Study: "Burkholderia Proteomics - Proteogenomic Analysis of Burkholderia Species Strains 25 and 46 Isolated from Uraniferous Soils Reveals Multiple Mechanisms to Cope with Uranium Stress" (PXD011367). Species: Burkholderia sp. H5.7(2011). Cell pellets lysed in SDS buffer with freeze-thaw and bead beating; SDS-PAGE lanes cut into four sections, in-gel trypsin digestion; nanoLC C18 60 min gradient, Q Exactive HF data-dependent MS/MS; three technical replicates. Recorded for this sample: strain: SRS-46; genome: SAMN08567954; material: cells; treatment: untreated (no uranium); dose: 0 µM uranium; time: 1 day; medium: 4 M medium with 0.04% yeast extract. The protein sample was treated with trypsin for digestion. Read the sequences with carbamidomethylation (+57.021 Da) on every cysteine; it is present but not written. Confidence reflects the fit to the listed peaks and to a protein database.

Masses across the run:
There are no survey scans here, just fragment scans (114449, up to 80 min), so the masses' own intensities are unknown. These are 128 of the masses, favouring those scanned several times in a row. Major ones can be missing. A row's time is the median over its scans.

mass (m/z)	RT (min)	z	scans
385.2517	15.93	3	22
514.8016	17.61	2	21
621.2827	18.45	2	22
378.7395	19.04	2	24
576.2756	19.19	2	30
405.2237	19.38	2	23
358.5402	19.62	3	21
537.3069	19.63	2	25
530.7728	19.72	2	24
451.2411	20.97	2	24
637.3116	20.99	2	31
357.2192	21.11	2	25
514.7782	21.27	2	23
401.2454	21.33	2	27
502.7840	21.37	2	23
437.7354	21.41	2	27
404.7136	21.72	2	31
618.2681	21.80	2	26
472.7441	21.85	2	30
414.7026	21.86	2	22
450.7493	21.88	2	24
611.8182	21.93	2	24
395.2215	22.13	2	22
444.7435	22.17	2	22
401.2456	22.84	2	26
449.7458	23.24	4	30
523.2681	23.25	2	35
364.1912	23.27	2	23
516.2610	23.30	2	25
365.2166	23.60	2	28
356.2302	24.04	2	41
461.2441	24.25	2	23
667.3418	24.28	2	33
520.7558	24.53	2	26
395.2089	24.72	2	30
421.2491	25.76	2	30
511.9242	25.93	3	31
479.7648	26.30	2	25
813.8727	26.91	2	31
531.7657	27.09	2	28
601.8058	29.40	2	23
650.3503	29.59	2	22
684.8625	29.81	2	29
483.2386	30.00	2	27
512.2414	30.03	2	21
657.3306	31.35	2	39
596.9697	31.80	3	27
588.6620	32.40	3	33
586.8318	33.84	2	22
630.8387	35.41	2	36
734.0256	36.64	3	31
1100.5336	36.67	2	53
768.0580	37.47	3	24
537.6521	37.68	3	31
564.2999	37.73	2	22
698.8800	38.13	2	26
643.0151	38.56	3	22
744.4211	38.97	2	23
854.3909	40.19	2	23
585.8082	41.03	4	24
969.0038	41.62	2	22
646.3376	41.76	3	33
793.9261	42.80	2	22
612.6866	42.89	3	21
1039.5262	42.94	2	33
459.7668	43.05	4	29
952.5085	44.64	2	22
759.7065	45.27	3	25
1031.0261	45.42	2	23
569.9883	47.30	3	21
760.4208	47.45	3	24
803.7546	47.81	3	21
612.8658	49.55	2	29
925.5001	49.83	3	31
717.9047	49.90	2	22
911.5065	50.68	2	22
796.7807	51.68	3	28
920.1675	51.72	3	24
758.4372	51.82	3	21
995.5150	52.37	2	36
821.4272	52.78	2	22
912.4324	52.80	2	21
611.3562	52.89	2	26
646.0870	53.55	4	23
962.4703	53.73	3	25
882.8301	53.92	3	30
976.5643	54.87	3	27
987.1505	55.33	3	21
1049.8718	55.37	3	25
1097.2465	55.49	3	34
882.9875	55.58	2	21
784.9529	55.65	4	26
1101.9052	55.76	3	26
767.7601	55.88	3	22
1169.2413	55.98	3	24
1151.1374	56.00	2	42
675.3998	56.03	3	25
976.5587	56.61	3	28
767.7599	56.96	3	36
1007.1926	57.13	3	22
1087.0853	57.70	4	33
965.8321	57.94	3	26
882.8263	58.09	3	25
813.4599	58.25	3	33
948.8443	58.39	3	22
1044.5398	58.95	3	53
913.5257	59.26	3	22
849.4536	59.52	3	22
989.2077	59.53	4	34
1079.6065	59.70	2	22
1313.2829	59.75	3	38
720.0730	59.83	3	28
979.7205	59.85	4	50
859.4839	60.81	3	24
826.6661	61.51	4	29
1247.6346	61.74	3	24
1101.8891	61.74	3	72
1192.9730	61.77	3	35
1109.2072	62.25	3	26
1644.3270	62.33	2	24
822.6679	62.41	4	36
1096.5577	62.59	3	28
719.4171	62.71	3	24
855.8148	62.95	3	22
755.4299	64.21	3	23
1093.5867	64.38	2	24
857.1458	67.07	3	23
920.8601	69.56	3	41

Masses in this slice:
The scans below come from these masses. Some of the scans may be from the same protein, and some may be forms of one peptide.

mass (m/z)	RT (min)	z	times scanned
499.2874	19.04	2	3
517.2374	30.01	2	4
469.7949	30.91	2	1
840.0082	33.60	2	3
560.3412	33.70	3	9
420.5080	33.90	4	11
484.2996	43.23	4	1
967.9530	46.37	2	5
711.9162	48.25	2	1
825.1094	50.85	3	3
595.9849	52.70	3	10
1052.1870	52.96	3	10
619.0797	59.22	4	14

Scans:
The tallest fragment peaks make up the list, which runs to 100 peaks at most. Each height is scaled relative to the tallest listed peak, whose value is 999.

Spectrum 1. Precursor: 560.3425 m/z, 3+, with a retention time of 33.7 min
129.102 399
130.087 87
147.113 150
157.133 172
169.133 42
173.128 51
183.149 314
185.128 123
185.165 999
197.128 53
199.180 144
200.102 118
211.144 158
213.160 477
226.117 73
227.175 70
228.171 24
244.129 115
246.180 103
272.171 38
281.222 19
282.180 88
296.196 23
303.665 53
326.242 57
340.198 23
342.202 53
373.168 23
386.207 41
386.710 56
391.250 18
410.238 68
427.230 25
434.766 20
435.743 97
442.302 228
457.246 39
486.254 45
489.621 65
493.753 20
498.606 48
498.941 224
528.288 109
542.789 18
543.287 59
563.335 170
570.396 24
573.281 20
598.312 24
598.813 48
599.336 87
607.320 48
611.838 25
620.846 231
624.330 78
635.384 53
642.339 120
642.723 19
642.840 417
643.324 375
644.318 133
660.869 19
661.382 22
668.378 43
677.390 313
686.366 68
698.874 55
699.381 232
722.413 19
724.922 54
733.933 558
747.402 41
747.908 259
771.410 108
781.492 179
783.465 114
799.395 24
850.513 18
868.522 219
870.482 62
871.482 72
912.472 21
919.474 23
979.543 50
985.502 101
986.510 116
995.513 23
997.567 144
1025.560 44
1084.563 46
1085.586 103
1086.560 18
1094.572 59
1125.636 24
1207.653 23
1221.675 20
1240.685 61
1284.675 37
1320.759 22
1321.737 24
Suggested sequence: LVILDKESPNKPVVK
How sure: 99%
Other possibilities: none
Protein: DNA-directed RNA polymerase subunit beta (rpoB, A0A0J5VT28, Burkholderia cepacia)
Identified fragments: 129.102 (y1-H2O), 130.087 (y1-NH3), 147.113 (y1), 169.133 (internal-PV-CO), 173.128 (y3(2+)), 185.165 (a2), 197.128 (internal-PV), 199.180 (internal-IL-CO), 213.160 (b2), 227.175 (internal-IL), 228.171 (y2-H2O), 244.129 (internal-DK), 246.180 (y2), 296.196 (internal-PVV), 326.242 (b3), 340.198 (internal-PNK), 342.202 (internal-ILD), 391.250 (y7(2+)), 427.230 (internal-SPNK), 434.766 (y8(2+)), 442.302 (y4), 486.254 (internal-LDKE), 489.621 (y13(3+)), 563.335 (y10(2+)), 570.396 (y5), 611.838 (y11-H2O(2+)), 620.846 (y11(2+)), 635.384 (internal-PNKPVV), 668.378 (y12-H2O(2+)), 677.390 (y12(2+)), 724.922 (y13-H2O(2+)), 733.933 (y13(2+)), 781.492 (y7), 783.465 (y14(2+)), 850.513 (y8-H2O), 868.522 (y8), 997.567 (y9), 1240.685 (y11)

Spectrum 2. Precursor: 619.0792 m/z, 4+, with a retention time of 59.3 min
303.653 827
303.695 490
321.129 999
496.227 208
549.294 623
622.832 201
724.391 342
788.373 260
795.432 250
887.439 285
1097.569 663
Suggested sequence: KPEGLQAAFTSVFPIVSHNGFAR
How sure: 90%
Other possibilities: none
Protein: DNA-directed RNA polymerase subunit beta (rpoB, A0A0J5VT28, Burkholderia cepacia)
Identified fragments: 549.294 (y10(2+)), 622.832 (y11(2+)), 724.391 (b7), 788.373 (y7), 795.432 (b8), 887.439 (y8), 1097.569 (y10)

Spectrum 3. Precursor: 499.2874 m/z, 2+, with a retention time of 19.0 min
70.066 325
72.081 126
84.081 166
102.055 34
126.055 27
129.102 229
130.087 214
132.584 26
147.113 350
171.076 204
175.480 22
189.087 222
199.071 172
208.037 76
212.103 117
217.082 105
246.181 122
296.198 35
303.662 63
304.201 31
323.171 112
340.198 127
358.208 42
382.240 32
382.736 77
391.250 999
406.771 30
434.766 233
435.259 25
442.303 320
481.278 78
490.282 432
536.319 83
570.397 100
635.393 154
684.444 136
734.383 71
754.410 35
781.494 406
Compared with scan 1, this peptide measures about 681.45 Da lighter. Recurring here: scan 1's y1, y2, y4, y5, y7, y7(2+) and y8(2+).
Suggested sequence: ESPNKPVVK
How sure: 99%
Other possibilities: none
Protein: DNA-directed RNA polymerase subunit beta (rpoB, A0A0J5VT28, Burkholderia cepacia)
Identified fragments: 70.066 (immonium P), 72.081 (immonium V), 84.081 (immonium K-NH3), 102.055 (a1), 129.102 (y1-H2O), 130.087 (y1-NH3), 147.113 (y1), 189.087 (a2), 199.071 (b2-H2O), 212.103 (internal-PN), 217.082 (b2), 246.181 (y2), 296.198 (internal-PVV), 340.198 (internal-PNK), 382.736 (y7-NH3(2+)), 391.250 (y7(2+)), 434.766 (y8(2+)), 442.303 (y4), 490.282 (parent-H2O(2+)), 536.319 (internal-PNKPV), 570.397 (y5), 684.444 (y6), 734.383 (b7-H2O), 781.494 (y7)

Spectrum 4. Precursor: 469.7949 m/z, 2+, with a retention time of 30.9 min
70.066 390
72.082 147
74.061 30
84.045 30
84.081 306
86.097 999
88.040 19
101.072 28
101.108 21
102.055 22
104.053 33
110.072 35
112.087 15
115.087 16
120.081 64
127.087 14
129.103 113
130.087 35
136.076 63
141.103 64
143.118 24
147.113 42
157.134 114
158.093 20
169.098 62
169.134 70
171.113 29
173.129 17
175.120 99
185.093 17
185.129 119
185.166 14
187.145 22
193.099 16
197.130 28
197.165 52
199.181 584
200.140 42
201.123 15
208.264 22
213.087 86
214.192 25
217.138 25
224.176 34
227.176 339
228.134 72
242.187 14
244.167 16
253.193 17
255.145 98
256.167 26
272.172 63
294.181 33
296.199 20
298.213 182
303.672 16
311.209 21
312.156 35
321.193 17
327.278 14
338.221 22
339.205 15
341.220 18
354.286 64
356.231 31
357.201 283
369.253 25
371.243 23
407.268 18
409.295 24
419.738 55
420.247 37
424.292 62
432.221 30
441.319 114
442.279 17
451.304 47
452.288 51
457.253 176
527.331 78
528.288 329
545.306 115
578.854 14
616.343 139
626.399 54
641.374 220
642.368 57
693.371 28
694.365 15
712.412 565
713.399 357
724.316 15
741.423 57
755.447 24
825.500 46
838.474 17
Suggested sequence: LLALAGQPR
How sure: 99%
Other possibilities: none
Protein: Cupin domain-containing protein (JAO13_09920, A0A8I1AS43, Burkholderia cepacia)
Identified fragments: 70.066 (immonium P), 84.045 (immonium Q-NH3), 86.097 (immonium L/I), 101.072 (immonium Q), 112.087 (immonium R-NH3), 157.134 (internal-LA-CO), 158.093 (y1-NH3), 175.120 (y1), 185.129 (internal-LA), 199.181 (a2), 227.176 (b2), 255.145 (y2-NH3), 256.167 (internal-ALA), 272.172 (y2), 298.213 (b3), 321.193 (y6(2+)), 369.253 (internal-LALA), 457.253 (y4), 528.288 (y5), 641.374 (y6), 712.412 (y7), 825.500 (y8)
Probable second peptide in the scan: ILPALQER (2+, m/z 470.29): 432.221 (y3), 545.306 (y4), 616.343 (y5), 713.399 (y6)

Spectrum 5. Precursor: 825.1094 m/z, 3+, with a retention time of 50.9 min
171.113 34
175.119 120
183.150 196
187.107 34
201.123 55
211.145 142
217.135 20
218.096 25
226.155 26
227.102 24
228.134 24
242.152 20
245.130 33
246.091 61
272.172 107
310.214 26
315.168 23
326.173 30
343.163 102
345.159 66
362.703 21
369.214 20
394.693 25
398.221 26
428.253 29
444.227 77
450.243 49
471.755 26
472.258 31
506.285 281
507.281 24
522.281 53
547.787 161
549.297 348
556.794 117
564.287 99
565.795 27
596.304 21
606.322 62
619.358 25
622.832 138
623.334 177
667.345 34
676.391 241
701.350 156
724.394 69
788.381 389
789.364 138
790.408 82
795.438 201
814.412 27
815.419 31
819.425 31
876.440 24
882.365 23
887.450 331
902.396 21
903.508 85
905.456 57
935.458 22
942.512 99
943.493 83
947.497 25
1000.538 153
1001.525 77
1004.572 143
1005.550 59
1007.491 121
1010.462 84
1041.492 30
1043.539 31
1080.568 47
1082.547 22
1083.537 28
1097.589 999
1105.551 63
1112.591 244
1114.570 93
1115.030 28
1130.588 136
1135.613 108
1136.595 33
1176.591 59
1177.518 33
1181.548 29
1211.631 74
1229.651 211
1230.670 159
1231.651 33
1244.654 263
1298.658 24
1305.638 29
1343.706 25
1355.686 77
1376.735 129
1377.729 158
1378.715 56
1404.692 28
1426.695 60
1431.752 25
Same neutral mass as scan 2, in a different charge state, but 8 min earlier. Shared peaks include scan 2's b7, b8, y7, y8, y10, y10(2+) and y11(2+).
Suggested sequence: KPEGLQAAFTSVFPIVSHNGFAR
How sure: 99%
Other possibilities: none
Protein: DNA-directed RNA polymerase subunit beta (rpoB, A0A0J5VT28, Burkholderia cepacia)
Identified fragments: 171.113 (internal-GL), 175.119 (y1), 183.150 (internal-PI-CO), 187.107 (internal-SV), 211.145 (internal-PI), 217.135 (internal-FP-CO), 226.155 (b2), 227.102 (internal-PE), 242.152 (internal-LQ), 245.130 (internal-FP), 310.214 (internal-PIV), 362.703 (b7(2+)), 394.693 (y7(2+)), 398.221 (b8(2+)), 444.227 (y8(2+)), 450.243 (y4), 471.755 (b9(2+)), 522.281 (b10(2+)), 549.297 (y10(2+)), 556.794 (b11-H2O(2+)), 564.287 (y5), 565.795 (b11(2+)), 596.304 (internal-PEGLQA), 606.322 (b12-H2O(2+)), 622.832 (y11(2+)), 623.334 (y11(2+) 13C), 701.350 (y6), 724.394 (b7), 788.381 (y7), 795.438 (b8), 819.425 (parent-NH3(3+)), 887.450 (y8), 942.512 (b9), 1000.538 (y9), 1043.539 (b10), 1080.568 (y10-NH3), 1097.589 (y10), 1112.591 (b11-H2O), 1114.570 (b21(2+)), 1130.588 (b11), 1211.631 (b12-H2O), 1229.651 (b12), 1244.654 (y11), 1343.706 (y12), 1376.735 (b13), 1377.729 (b13 13C)

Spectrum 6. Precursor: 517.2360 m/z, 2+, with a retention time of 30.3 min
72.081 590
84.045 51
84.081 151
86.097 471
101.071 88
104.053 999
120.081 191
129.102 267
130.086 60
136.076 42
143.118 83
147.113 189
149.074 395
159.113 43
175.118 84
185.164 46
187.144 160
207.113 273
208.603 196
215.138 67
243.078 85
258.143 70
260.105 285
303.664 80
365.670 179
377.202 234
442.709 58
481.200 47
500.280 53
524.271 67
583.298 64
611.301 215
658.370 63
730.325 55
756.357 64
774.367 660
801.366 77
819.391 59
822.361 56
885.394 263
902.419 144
Suggested sequence: MQYSFTEK
How sure: 99%
Other possibilities: none
Protein: DNA-directed RNA polymerase subunit beta (rpoB, A0A0J5VT28, Burkholderia cepacia)
Identified fragments: 84.045 (immonium E-H2O), 84.081 (immonium K-NH3), 101.071 (immonium Q), 104.053 (immonium M), 120.081 (immonium F), 129.102 (y1-H2O), 130.086 (y1-NH3), 136.076 (immonium Y), 147.113 (y1), 243.078 (b2-NH3), 258.143 (y2-H2O), 260.105 (b2), 377.202 (y3), 442.709 (y7-H2O(2+)), 524.271 (y4), 611.301 (y5), 756.357 (y6-H2O), 774.367 (y6), 885.394 (y7-NH3), 902.419 (y7)

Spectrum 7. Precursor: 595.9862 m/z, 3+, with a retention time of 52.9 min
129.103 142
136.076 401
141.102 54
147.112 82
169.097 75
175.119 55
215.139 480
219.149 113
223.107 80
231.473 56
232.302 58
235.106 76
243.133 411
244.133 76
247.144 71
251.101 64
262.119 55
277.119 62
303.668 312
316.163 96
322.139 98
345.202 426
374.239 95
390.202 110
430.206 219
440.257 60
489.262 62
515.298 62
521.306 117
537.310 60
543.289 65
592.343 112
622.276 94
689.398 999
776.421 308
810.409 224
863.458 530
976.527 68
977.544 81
Suggested sequence: LEFVSYALSSPAFNIK
How sure: 99%
Other possibilities: none
Protein: DNA-directed RNA polymerase subunit beta (rpoB, A0A0J5VT28, Burkholderia cepacia)
Identified fragments: 129.103 (y1-H2O), 136.076 (immonium Y), 141.102 (internal-PA-CO), 147.112 (y1), 169.097 (internal-PA), 215.139 (a2), 219.149 (internal-FV-CO), 223.107 (internal-SY-CO), 235.106 (internal-YA), 243.133 (b2), 247.144 (internal-FV), 251.101 (internal-SY), 262.119 (internal-FN), 277.119 (internal-EF), 316.163 (internal-PAF), 322.139 (internal-SYA), 345.202 (y6(2+)), 374.239 (y3), 390.202 (b3), 430.206 (internal-PAFN), 489.262 (b4), 515.298 (y10-H2O(2+)), 521.306 (y4), 543.289 (internal-PAFNI), 592.343 (y5), 689.398 (y6), 776.421 (y7), 810.409 (b7), 863.458 (y8), 976.527 (y9)

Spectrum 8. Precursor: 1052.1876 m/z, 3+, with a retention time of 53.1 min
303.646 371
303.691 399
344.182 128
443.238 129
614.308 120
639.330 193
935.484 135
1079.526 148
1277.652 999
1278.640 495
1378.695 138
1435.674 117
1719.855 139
Suggested sequence: EVKEQEVYMGELPLMTPTGSFVINGTER
How sure: 30%
Other possibilities: EVKEQEVYMGEIPLMTPTGSFVINGTER 30%
Protein: DNA-directed RNA polymerase subunit beta (rpoB, A0A0J5VT28, Burkholderia cepacia), if the peptide is right
Identified fragments, assuming the first: 614.308 (b5), 639.330 (y12(2+)), 935.484 (y8), 1277.652 (y12), 1378.695 (y13), 1435.674 (b12), 1719.855 (y16)

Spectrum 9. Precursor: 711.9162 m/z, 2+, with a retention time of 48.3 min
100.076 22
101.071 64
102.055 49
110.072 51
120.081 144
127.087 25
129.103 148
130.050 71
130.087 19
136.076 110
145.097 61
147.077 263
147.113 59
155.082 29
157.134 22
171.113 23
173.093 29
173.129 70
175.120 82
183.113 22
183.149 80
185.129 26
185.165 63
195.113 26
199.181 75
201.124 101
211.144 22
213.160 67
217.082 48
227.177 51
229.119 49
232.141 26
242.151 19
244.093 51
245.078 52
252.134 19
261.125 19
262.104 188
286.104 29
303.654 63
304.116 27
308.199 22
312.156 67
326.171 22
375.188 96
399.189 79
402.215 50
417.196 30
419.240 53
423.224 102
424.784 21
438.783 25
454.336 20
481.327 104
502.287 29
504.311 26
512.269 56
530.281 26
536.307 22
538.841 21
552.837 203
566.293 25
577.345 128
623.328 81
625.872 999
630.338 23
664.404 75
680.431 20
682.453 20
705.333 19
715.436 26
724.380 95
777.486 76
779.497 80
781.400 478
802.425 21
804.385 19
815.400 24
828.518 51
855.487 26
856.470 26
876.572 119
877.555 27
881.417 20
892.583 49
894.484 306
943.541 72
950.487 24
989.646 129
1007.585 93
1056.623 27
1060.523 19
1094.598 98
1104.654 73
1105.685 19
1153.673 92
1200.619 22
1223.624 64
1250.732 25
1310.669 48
Suggested sequence: ATPPLDIKLVLDQ
How sure: 99%
Other possibilities: none
Protein: Outer-membrane lipoprotein LolB (VL15_16905, A0A0J5ZRJ1, Burkholderia cepacia)
Identified fragments: 101.071 (immonium Q), 130.050 (y1-NH3), 145.097 (a2), 147.077 (y1), 155.082 (b2-H2O), 173.093 (b2), 242.151 (a3), 244.093 (y2-H2O), 245.078 (y2-NH3), 252.134 (b3-H2O), 262.104 (y2), 308.199 (internal-PPL), 326.171 (internal-PLD), 375.188 (y3), 423.224 (internal-PPLD), 454.336 (internal-IKLV), 536.307 (internal-PPLDI), 577.345 (y10(2+)), 625.872 (y11(2+)), 664.404 (internal-PPLDIK), 680.431 (internal-PLDIKL), 715.436 (y6), 828.518 (y7), 943.541 (y8), 1056.623 (y9), 1153.673 (y10), 1250.732 (y11)
Probable second peptide in the scan: LSESLIGTGFPFR (2+, m/z 712.38): 175.120 (y1), 201.124 (b2), 417.196 (b4), 419.240 (y3), 530.281 (b5), 623.328 (y5), 724.380 (y6), 781.400 (y7), 894.484 (y8), 1094.598 (y10), 1310.669 (y12)

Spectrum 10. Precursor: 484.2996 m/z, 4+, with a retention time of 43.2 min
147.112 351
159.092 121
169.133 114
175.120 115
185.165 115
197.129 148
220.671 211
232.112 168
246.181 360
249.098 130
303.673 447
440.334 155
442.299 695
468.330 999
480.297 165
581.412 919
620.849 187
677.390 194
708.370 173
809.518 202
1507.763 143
Against scan 1, the neutral mass is about 255.16 Da heavier. Recurring here: scan 1's y1, y2, y4, y11(2+) and y12(2+). Moved by the same mass: that scan's b2 to 468.330 (b4 here), b3 to 581.412 (b5 here).
Suggested sequence: VRLVILDKESPNKPVVK
How sure: 90%
Other possibilities: none
Protein: DNA-directed RNA polymerase subunit beta (rpoB, A0A0J5VT28, Burkholderia cepacia)
Identified fragments: 147.112 (y1), 169.133 (internal-PV-CO), 197.129 (internal-PV), 246.181 (y2), 440.334 (a4), 442.299 (y4), 468.330 (b4), 581.412 (b5), 620.849 (y11(2+)), 677.390 (y12(2+)), 809.518 (b7)

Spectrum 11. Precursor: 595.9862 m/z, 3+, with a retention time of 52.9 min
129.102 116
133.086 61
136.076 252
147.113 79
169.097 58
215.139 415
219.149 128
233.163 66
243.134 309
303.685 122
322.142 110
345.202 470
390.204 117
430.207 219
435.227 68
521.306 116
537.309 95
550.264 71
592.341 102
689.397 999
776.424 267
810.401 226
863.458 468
The same precursor as scan 7 and at about the same time. The peaks in common include scan 7's b7, y1, y4, y5, y6, y6(2+), y7 and y8.
Suggested sequence: LEFVSYALSSPAFNIK
How sure: 99%
Other possibilities: none
Protein: DNA-directed RNA polymerase subunit beta (rpoB, A0A0J5VT28, Burkholderia cepacia)
Identified fragments: 129.102 (y1-H2O), 136.076 (immonium Y), 147.113 (y1), 169.097 (internal-PA), 215.139 (a2), 243.134 (b2), 322.142 (internal-SYA), 345.202 (y6(2+)), 390.204 (b3), 430.207 (internal-PAFN), 521.306 (y4), 592.341 (y5), 689.397 (y6), 776.424 (y7), 810.401 (b7), 863.458 (y8)

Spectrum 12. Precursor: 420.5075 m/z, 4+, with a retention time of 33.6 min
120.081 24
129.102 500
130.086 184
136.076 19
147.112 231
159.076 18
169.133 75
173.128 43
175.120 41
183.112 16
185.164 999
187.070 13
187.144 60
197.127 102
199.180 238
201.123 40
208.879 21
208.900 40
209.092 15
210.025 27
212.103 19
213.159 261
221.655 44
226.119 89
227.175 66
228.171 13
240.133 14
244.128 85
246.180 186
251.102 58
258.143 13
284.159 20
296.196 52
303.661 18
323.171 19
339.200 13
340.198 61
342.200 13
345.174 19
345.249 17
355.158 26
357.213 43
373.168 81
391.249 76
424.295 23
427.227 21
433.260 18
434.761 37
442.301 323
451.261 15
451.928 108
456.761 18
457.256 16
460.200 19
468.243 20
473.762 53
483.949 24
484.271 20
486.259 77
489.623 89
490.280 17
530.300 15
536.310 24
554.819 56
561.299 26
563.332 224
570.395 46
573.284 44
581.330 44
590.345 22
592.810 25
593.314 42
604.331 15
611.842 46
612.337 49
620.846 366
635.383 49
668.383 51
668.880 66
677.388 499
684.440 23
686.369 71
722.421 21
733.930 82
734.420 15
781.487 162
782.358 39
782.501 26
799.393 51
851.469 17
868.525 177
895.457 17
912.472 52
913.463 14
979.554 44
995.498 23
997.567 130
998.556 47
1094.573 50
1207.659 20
The same neutral mass as scan 1, in a different charge state and at about the same time. Shared peaks include scan 1's y8, y8(2+), y9, y10(2+), y11(2+), y12(2+), y13(2+) and y13(3+).
Suggested sequence: LVILDKESPNKPVVK
How sure: 99%
Other possibilities: none
Protein: DNA-directed RNA polymerase subunit beta (rpoB, A0A0J5VT28, Burkholderia cepacia)
Identified fragments: 129.102 (y1-H2O), 130.086 (y1-NH3), 147.112 (y1), 169.133 (internal-PV-CO), 173.128 (y3(2+)), 185.164 (a2), 197.127 (internal-PV), 199.180 (internal-IL-CO), 212.103 (internal-PN), 213.159 (b2), 221.655 (y4(2+)), 227.175 (internal-IL), 228.171 (y2-H2O), 240.133 (internal-KE-H2O), 244.128 (internal-DK), 246.180 (y2), 258.143 (internal-KE), 296.196 (internal-PVV), 339.200 (y12(4+)), 340.198 (internal-PNK), 342.200 (internal-ILD), 345.174 (internal-KES), 345.249 (y3), 355.158 (internal-DKE-H2O), 357.213 (internal-LDK), 373.168 (internal-DKE), 391.249 (y7(2+)), 427.227 (internal-SPNK), 434.761 (y8(2+)), 442.301 (y4), 451.928 (y12(3+)), 460.200 (internal-DKES), 489.623 (y13(3+)), 490.280 (y9-H2O(2+)), 554.819 (y10-NH3(2+)), 563.332 (y10(2+)), 570.395 (y5), 611.842 (y11-H2O(2+)), 612.337 (y11-NH3(2+)), 620.846 (y11(2+)), 635.383 (internal-PNKPVV), 668.383 (y12-H2O(2+)), 668.880 (y12-NH3(2+)), 677.388 (y12(2+)), 684.440 (y6), 733.930 (y13(2+)), 781.487 (y7), 868.525 (y8), 979.554 (y9-H2O), 997.567 (y9)

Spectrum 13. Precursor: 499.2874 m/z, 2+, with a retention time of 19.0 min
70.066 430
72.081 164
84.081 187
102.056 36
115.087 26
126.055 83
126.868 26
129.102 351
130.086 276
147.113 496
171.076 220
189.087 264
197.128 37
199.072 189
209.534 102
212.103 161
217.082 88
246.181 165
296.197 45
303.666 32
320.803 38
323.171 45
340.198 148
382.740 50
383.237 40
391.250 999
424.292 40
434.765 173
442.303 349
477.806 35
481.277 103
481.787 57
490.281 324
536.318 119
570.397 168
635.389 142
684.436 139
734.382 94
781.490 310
Same precursor as scan 3 and at about the same time. Shared peaks include that scan's y1, y2, y4, y5, y6, y7, y7(2+) and y8(2+).
Suggested sequence: ESPNKPVVK
How sure: 99%
Other possibilities: none
Protein: DNA-directed RNA polymerase subunit beta (rpoB, A0A0J5VT28, Burkholderia cepacia)
Identified fragments: 70.066 (immonium P), 72.081 (immonium V), 84.081 (immonium K-NH3), 102.056 (a1), 129.102 (y1-H2O), 130.086 (y1-NH3), 147.113 (y1), 189.087 (a2), 197.128 (internal-PV), 199.072 (b2-H2O), 212.103 (internal-PN), 217.082 (b2), 246.181 (y2), 296.197 (internal-PVV), 340.198 (internal-PNK), 382.740 (y7-NH3(2+)), 391.250 (y7(2+)), 424.292 (y4-H2O), 434.765 (y8(2+)), 442.303 (y4), 490.281 (parent-H2O(2+)), 536.318 (internal-PNKPV), 570.397 (y5), 635.389 (internal-PNKPVV), 684.436 (y6), 734.382 (b7-H2O), 781.490 (y7)

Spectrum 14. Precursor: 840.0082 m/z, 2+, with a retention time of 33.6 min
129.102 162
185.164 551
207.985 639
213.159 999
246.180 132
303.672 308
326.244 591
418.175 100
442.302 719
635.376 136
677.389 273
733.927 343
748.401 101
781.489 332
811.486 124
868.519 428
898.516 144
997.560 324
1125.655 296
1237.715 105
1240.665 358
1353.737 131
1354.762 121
The same neutral mass as scan 12, in a different charge state and at about the same time. The peaks in common include that scan's b2, y2, y4, y7, y8, y9, y12(2+) and y13(2+).
Suggested sequence: LVILDKESPNKPVVK
How sure: 99%
Other possibilities: none
Protein: DNA-directed RNA polymerase subunit beta (rpoB, A0A0J5VT28, Burkholderia cepacia)
Identified fragments: 129.102 (y1-H2O), 185.164 (a2), 213.159 (b2), 246.180 (y2), 326.244 (b3), 442.302 (y4), 677.389 (y12(2+)), 733.927 (y13(2+)), 781.489 (y7), 811.486 (b7), 868.519 (y8), 898.516 (b8), 997.560 (y9), 1125.655 (y10), 1237.715 (b11)

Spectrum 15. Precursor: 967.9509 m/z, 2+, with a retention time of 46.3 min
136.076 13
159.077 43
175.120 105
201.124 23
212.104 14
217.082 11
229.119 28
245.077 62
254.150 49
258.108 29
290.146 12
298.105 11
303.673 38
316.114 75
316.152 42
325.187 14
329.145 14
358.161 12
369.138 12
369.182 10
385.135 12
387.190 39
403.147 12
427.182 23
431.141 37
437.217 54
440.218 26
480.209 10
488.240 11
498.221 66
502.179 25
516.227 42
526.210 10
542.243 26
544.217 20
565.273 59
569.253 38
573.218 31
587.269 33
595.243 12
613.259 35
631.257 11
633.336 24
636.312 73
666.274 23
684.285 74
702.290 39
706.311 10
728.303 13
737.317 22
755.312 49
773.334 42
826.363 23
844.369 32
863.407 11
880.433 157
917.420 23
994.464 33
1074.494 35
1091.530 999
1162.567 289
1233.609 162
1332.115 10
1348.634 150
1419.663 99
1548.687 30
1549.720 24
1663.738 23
Suggested sequence: ASLDEADAAPNPFAQFDR
How sure: 99%
Other possibilities: none
Protein: Pyridoxine/pyridoxamine 5'-phosphate oxidase (pdxH, A0AB74D7E3, Burkholderia ubonensis)
Identified fragments: 159.077 (b2), 175.120 (y1), 201.124 (internal-SL), 212.104 (internal-PN), 217.082 (internal-DE-CO), 229.119 (internal-LD), 245.077 (internal-DE), 254.150 (b3-H2O), 258.108 (internal-ADA), 290.146 (y2), 298.105 (internal-DEA-H2O), 316.114 (internal-DEA), 316.152 (internal-SLD), 329.145 (internal-ADAA), 358.161 (internal-LDE), 369.182 (b4-H2O), 387.190 (b4), 431.141 (internal-DEAD), 437.217 (y3), 488.240 (a5), 498.221 (b5-H2O), 516.227 (b5), 565.273 (y4), 569.253 (b6-H2O), 587.269 (b6), 636.312 (y5), 684.285 (b7-H2O), 702.290 (b7), 755.312 (b8-H2O), 773.334 (b8), 826.363 (b9-H2O), 844.369 (b9), 863.407 (y7-NH3), 880.433 (y7), 994.464 (y8), 1074.494 (y9-NH3), 1091.530 (y9), 1162.567 (y10), 1233.609 (y11), 1348.634 (y12), 1419.663 (y13), 1663.738 (y15)

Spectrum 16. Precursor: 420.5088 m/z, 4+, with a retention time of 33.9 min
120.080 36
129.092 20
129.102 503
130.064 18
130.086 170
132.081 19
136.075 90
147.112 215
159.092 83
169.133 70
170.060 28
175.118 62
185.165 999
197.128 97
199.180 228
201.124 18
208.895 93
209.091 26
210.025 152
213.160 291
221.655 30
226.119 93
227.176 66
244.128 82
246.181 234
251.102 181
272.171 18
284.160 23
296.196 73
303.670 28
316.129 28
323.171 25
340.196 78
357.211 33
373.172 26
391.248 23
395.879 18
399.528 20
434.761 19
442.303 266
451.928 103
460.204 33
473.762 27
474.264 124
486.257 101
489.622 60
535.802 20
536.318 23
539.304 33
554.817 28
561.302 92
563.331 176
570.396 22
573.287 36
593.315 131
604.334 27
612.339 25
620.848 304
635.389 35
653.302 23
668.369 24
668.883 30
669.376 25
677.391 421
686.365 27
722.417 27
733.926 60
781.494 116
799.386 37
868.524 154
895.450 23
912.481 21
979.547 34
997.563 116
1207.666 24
Same neutral mass as scan 1, in a different charge state and at about the same time. Recurring here: scan 1's y8, y8(2+), y9, y10(2+), y11(2+), y12(2+), y13(2+) and y13(3+).
Suggested sequence: LVILDKESPNKPVVK
How sure: 99%
Other possibilities: none
Protein: DNA-directed RNA polymerase subunit beta (rpoB, A0A0J5VT28, Burkholderia cepacia)
Identified fragments: 129.102 (y1-H2O), 130.086 (y1-NH3), 147.112 (y1), 169.133 (internal-PV-CO), 185.165 (a2), 197.128 (internal-PV), 199.180 (internal-IL-CO), 213.160 (b2), 221.655 (y4(2+)), 227.176 (internal-IL), 244.128 (internal-DK), 246.181 (y2), 296.196 (internal-PVV), 340.196 (internal-PNK), 357.211 (internal-LDK), 373.172 (internal-DKE), 391.248 (y7(2+)), 434.761 (y8(2+)), 442.303 (y4), 451.928 (y12(3+)), 460.204 (internal-DKES), 486.257 (internal-LDKE), 489.622 (y13(3+)), 536.318 (internal-PNKPV), 554.817 (y10-NH3(2+)), 563.331 (y10(2+)), 570.396 (y5), 612.339 (y11-NH3(2+)), 620.848 (y11(2+)), 635.389 (internal-PNKPVV), 668.883 (y12-NH3(2+)), 677.391 (y12(2+)), 733.926 (y13(2+)), 781.494 (y7), 868.524 (y8), 979.547 (y9-H2O), 997.563 (y9)

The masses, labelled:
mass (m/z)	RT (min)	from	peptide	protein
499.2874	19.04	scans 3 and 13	ESPNKPVVK	rpoB
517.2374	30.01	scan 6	MQYSFTEK	rpoB
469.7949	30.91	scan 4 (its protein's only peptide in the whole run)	LLALAGQPR	Cupin domain-containing protein (A0A8I1AS43) (rests on one peptide)
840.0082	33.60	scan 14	LVILDKESPNKPVVK	rpoB
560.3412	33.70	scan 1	LVILDKESPNKPVVK	rpoB
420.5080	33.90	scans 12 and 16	LVILDKESPNKPVVK	rpoB
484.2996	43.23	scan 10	VRLVILDKESPNKPVVK	rpoB
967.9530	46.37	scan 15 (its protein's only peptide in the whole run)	ASLDEADAAPNPFAQFDR	pdxH (rests on one peptide)
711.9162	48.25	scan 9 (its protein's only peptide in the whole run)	ATPPLDIKLVLDQ	Outer-membrane lipoprotein LolB (A0A0J5ZRJ1) (rests on one peptide)
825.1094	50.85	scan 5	KPEGLQAAFTSVFPIVSHNGFAR	rpoB
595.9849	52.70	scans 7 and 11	LEFVSYALSSPAFNIK	rpoB
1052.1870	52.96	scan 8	EVKEQEVYMGELPLMTPTGSFVINGTER (only a guess)	rpoB, if the peptide is right
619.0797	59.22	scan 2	KPEGLQAAFTSVFPIVSHNGFAR	rpoB

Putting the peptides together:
- Scans 1, 2, 3, 5, 6, 7, 10, 11, 12, 13, 14 and 16: 6 peptides of DNA-directed RNA polymerase subunit beta (rpoB, A0A0J5VT28, Burkholderia cepacia). These scans cover residues 1-8, 49-87 and 104-120 of its 1368 residues. Scan 8 may belong here too.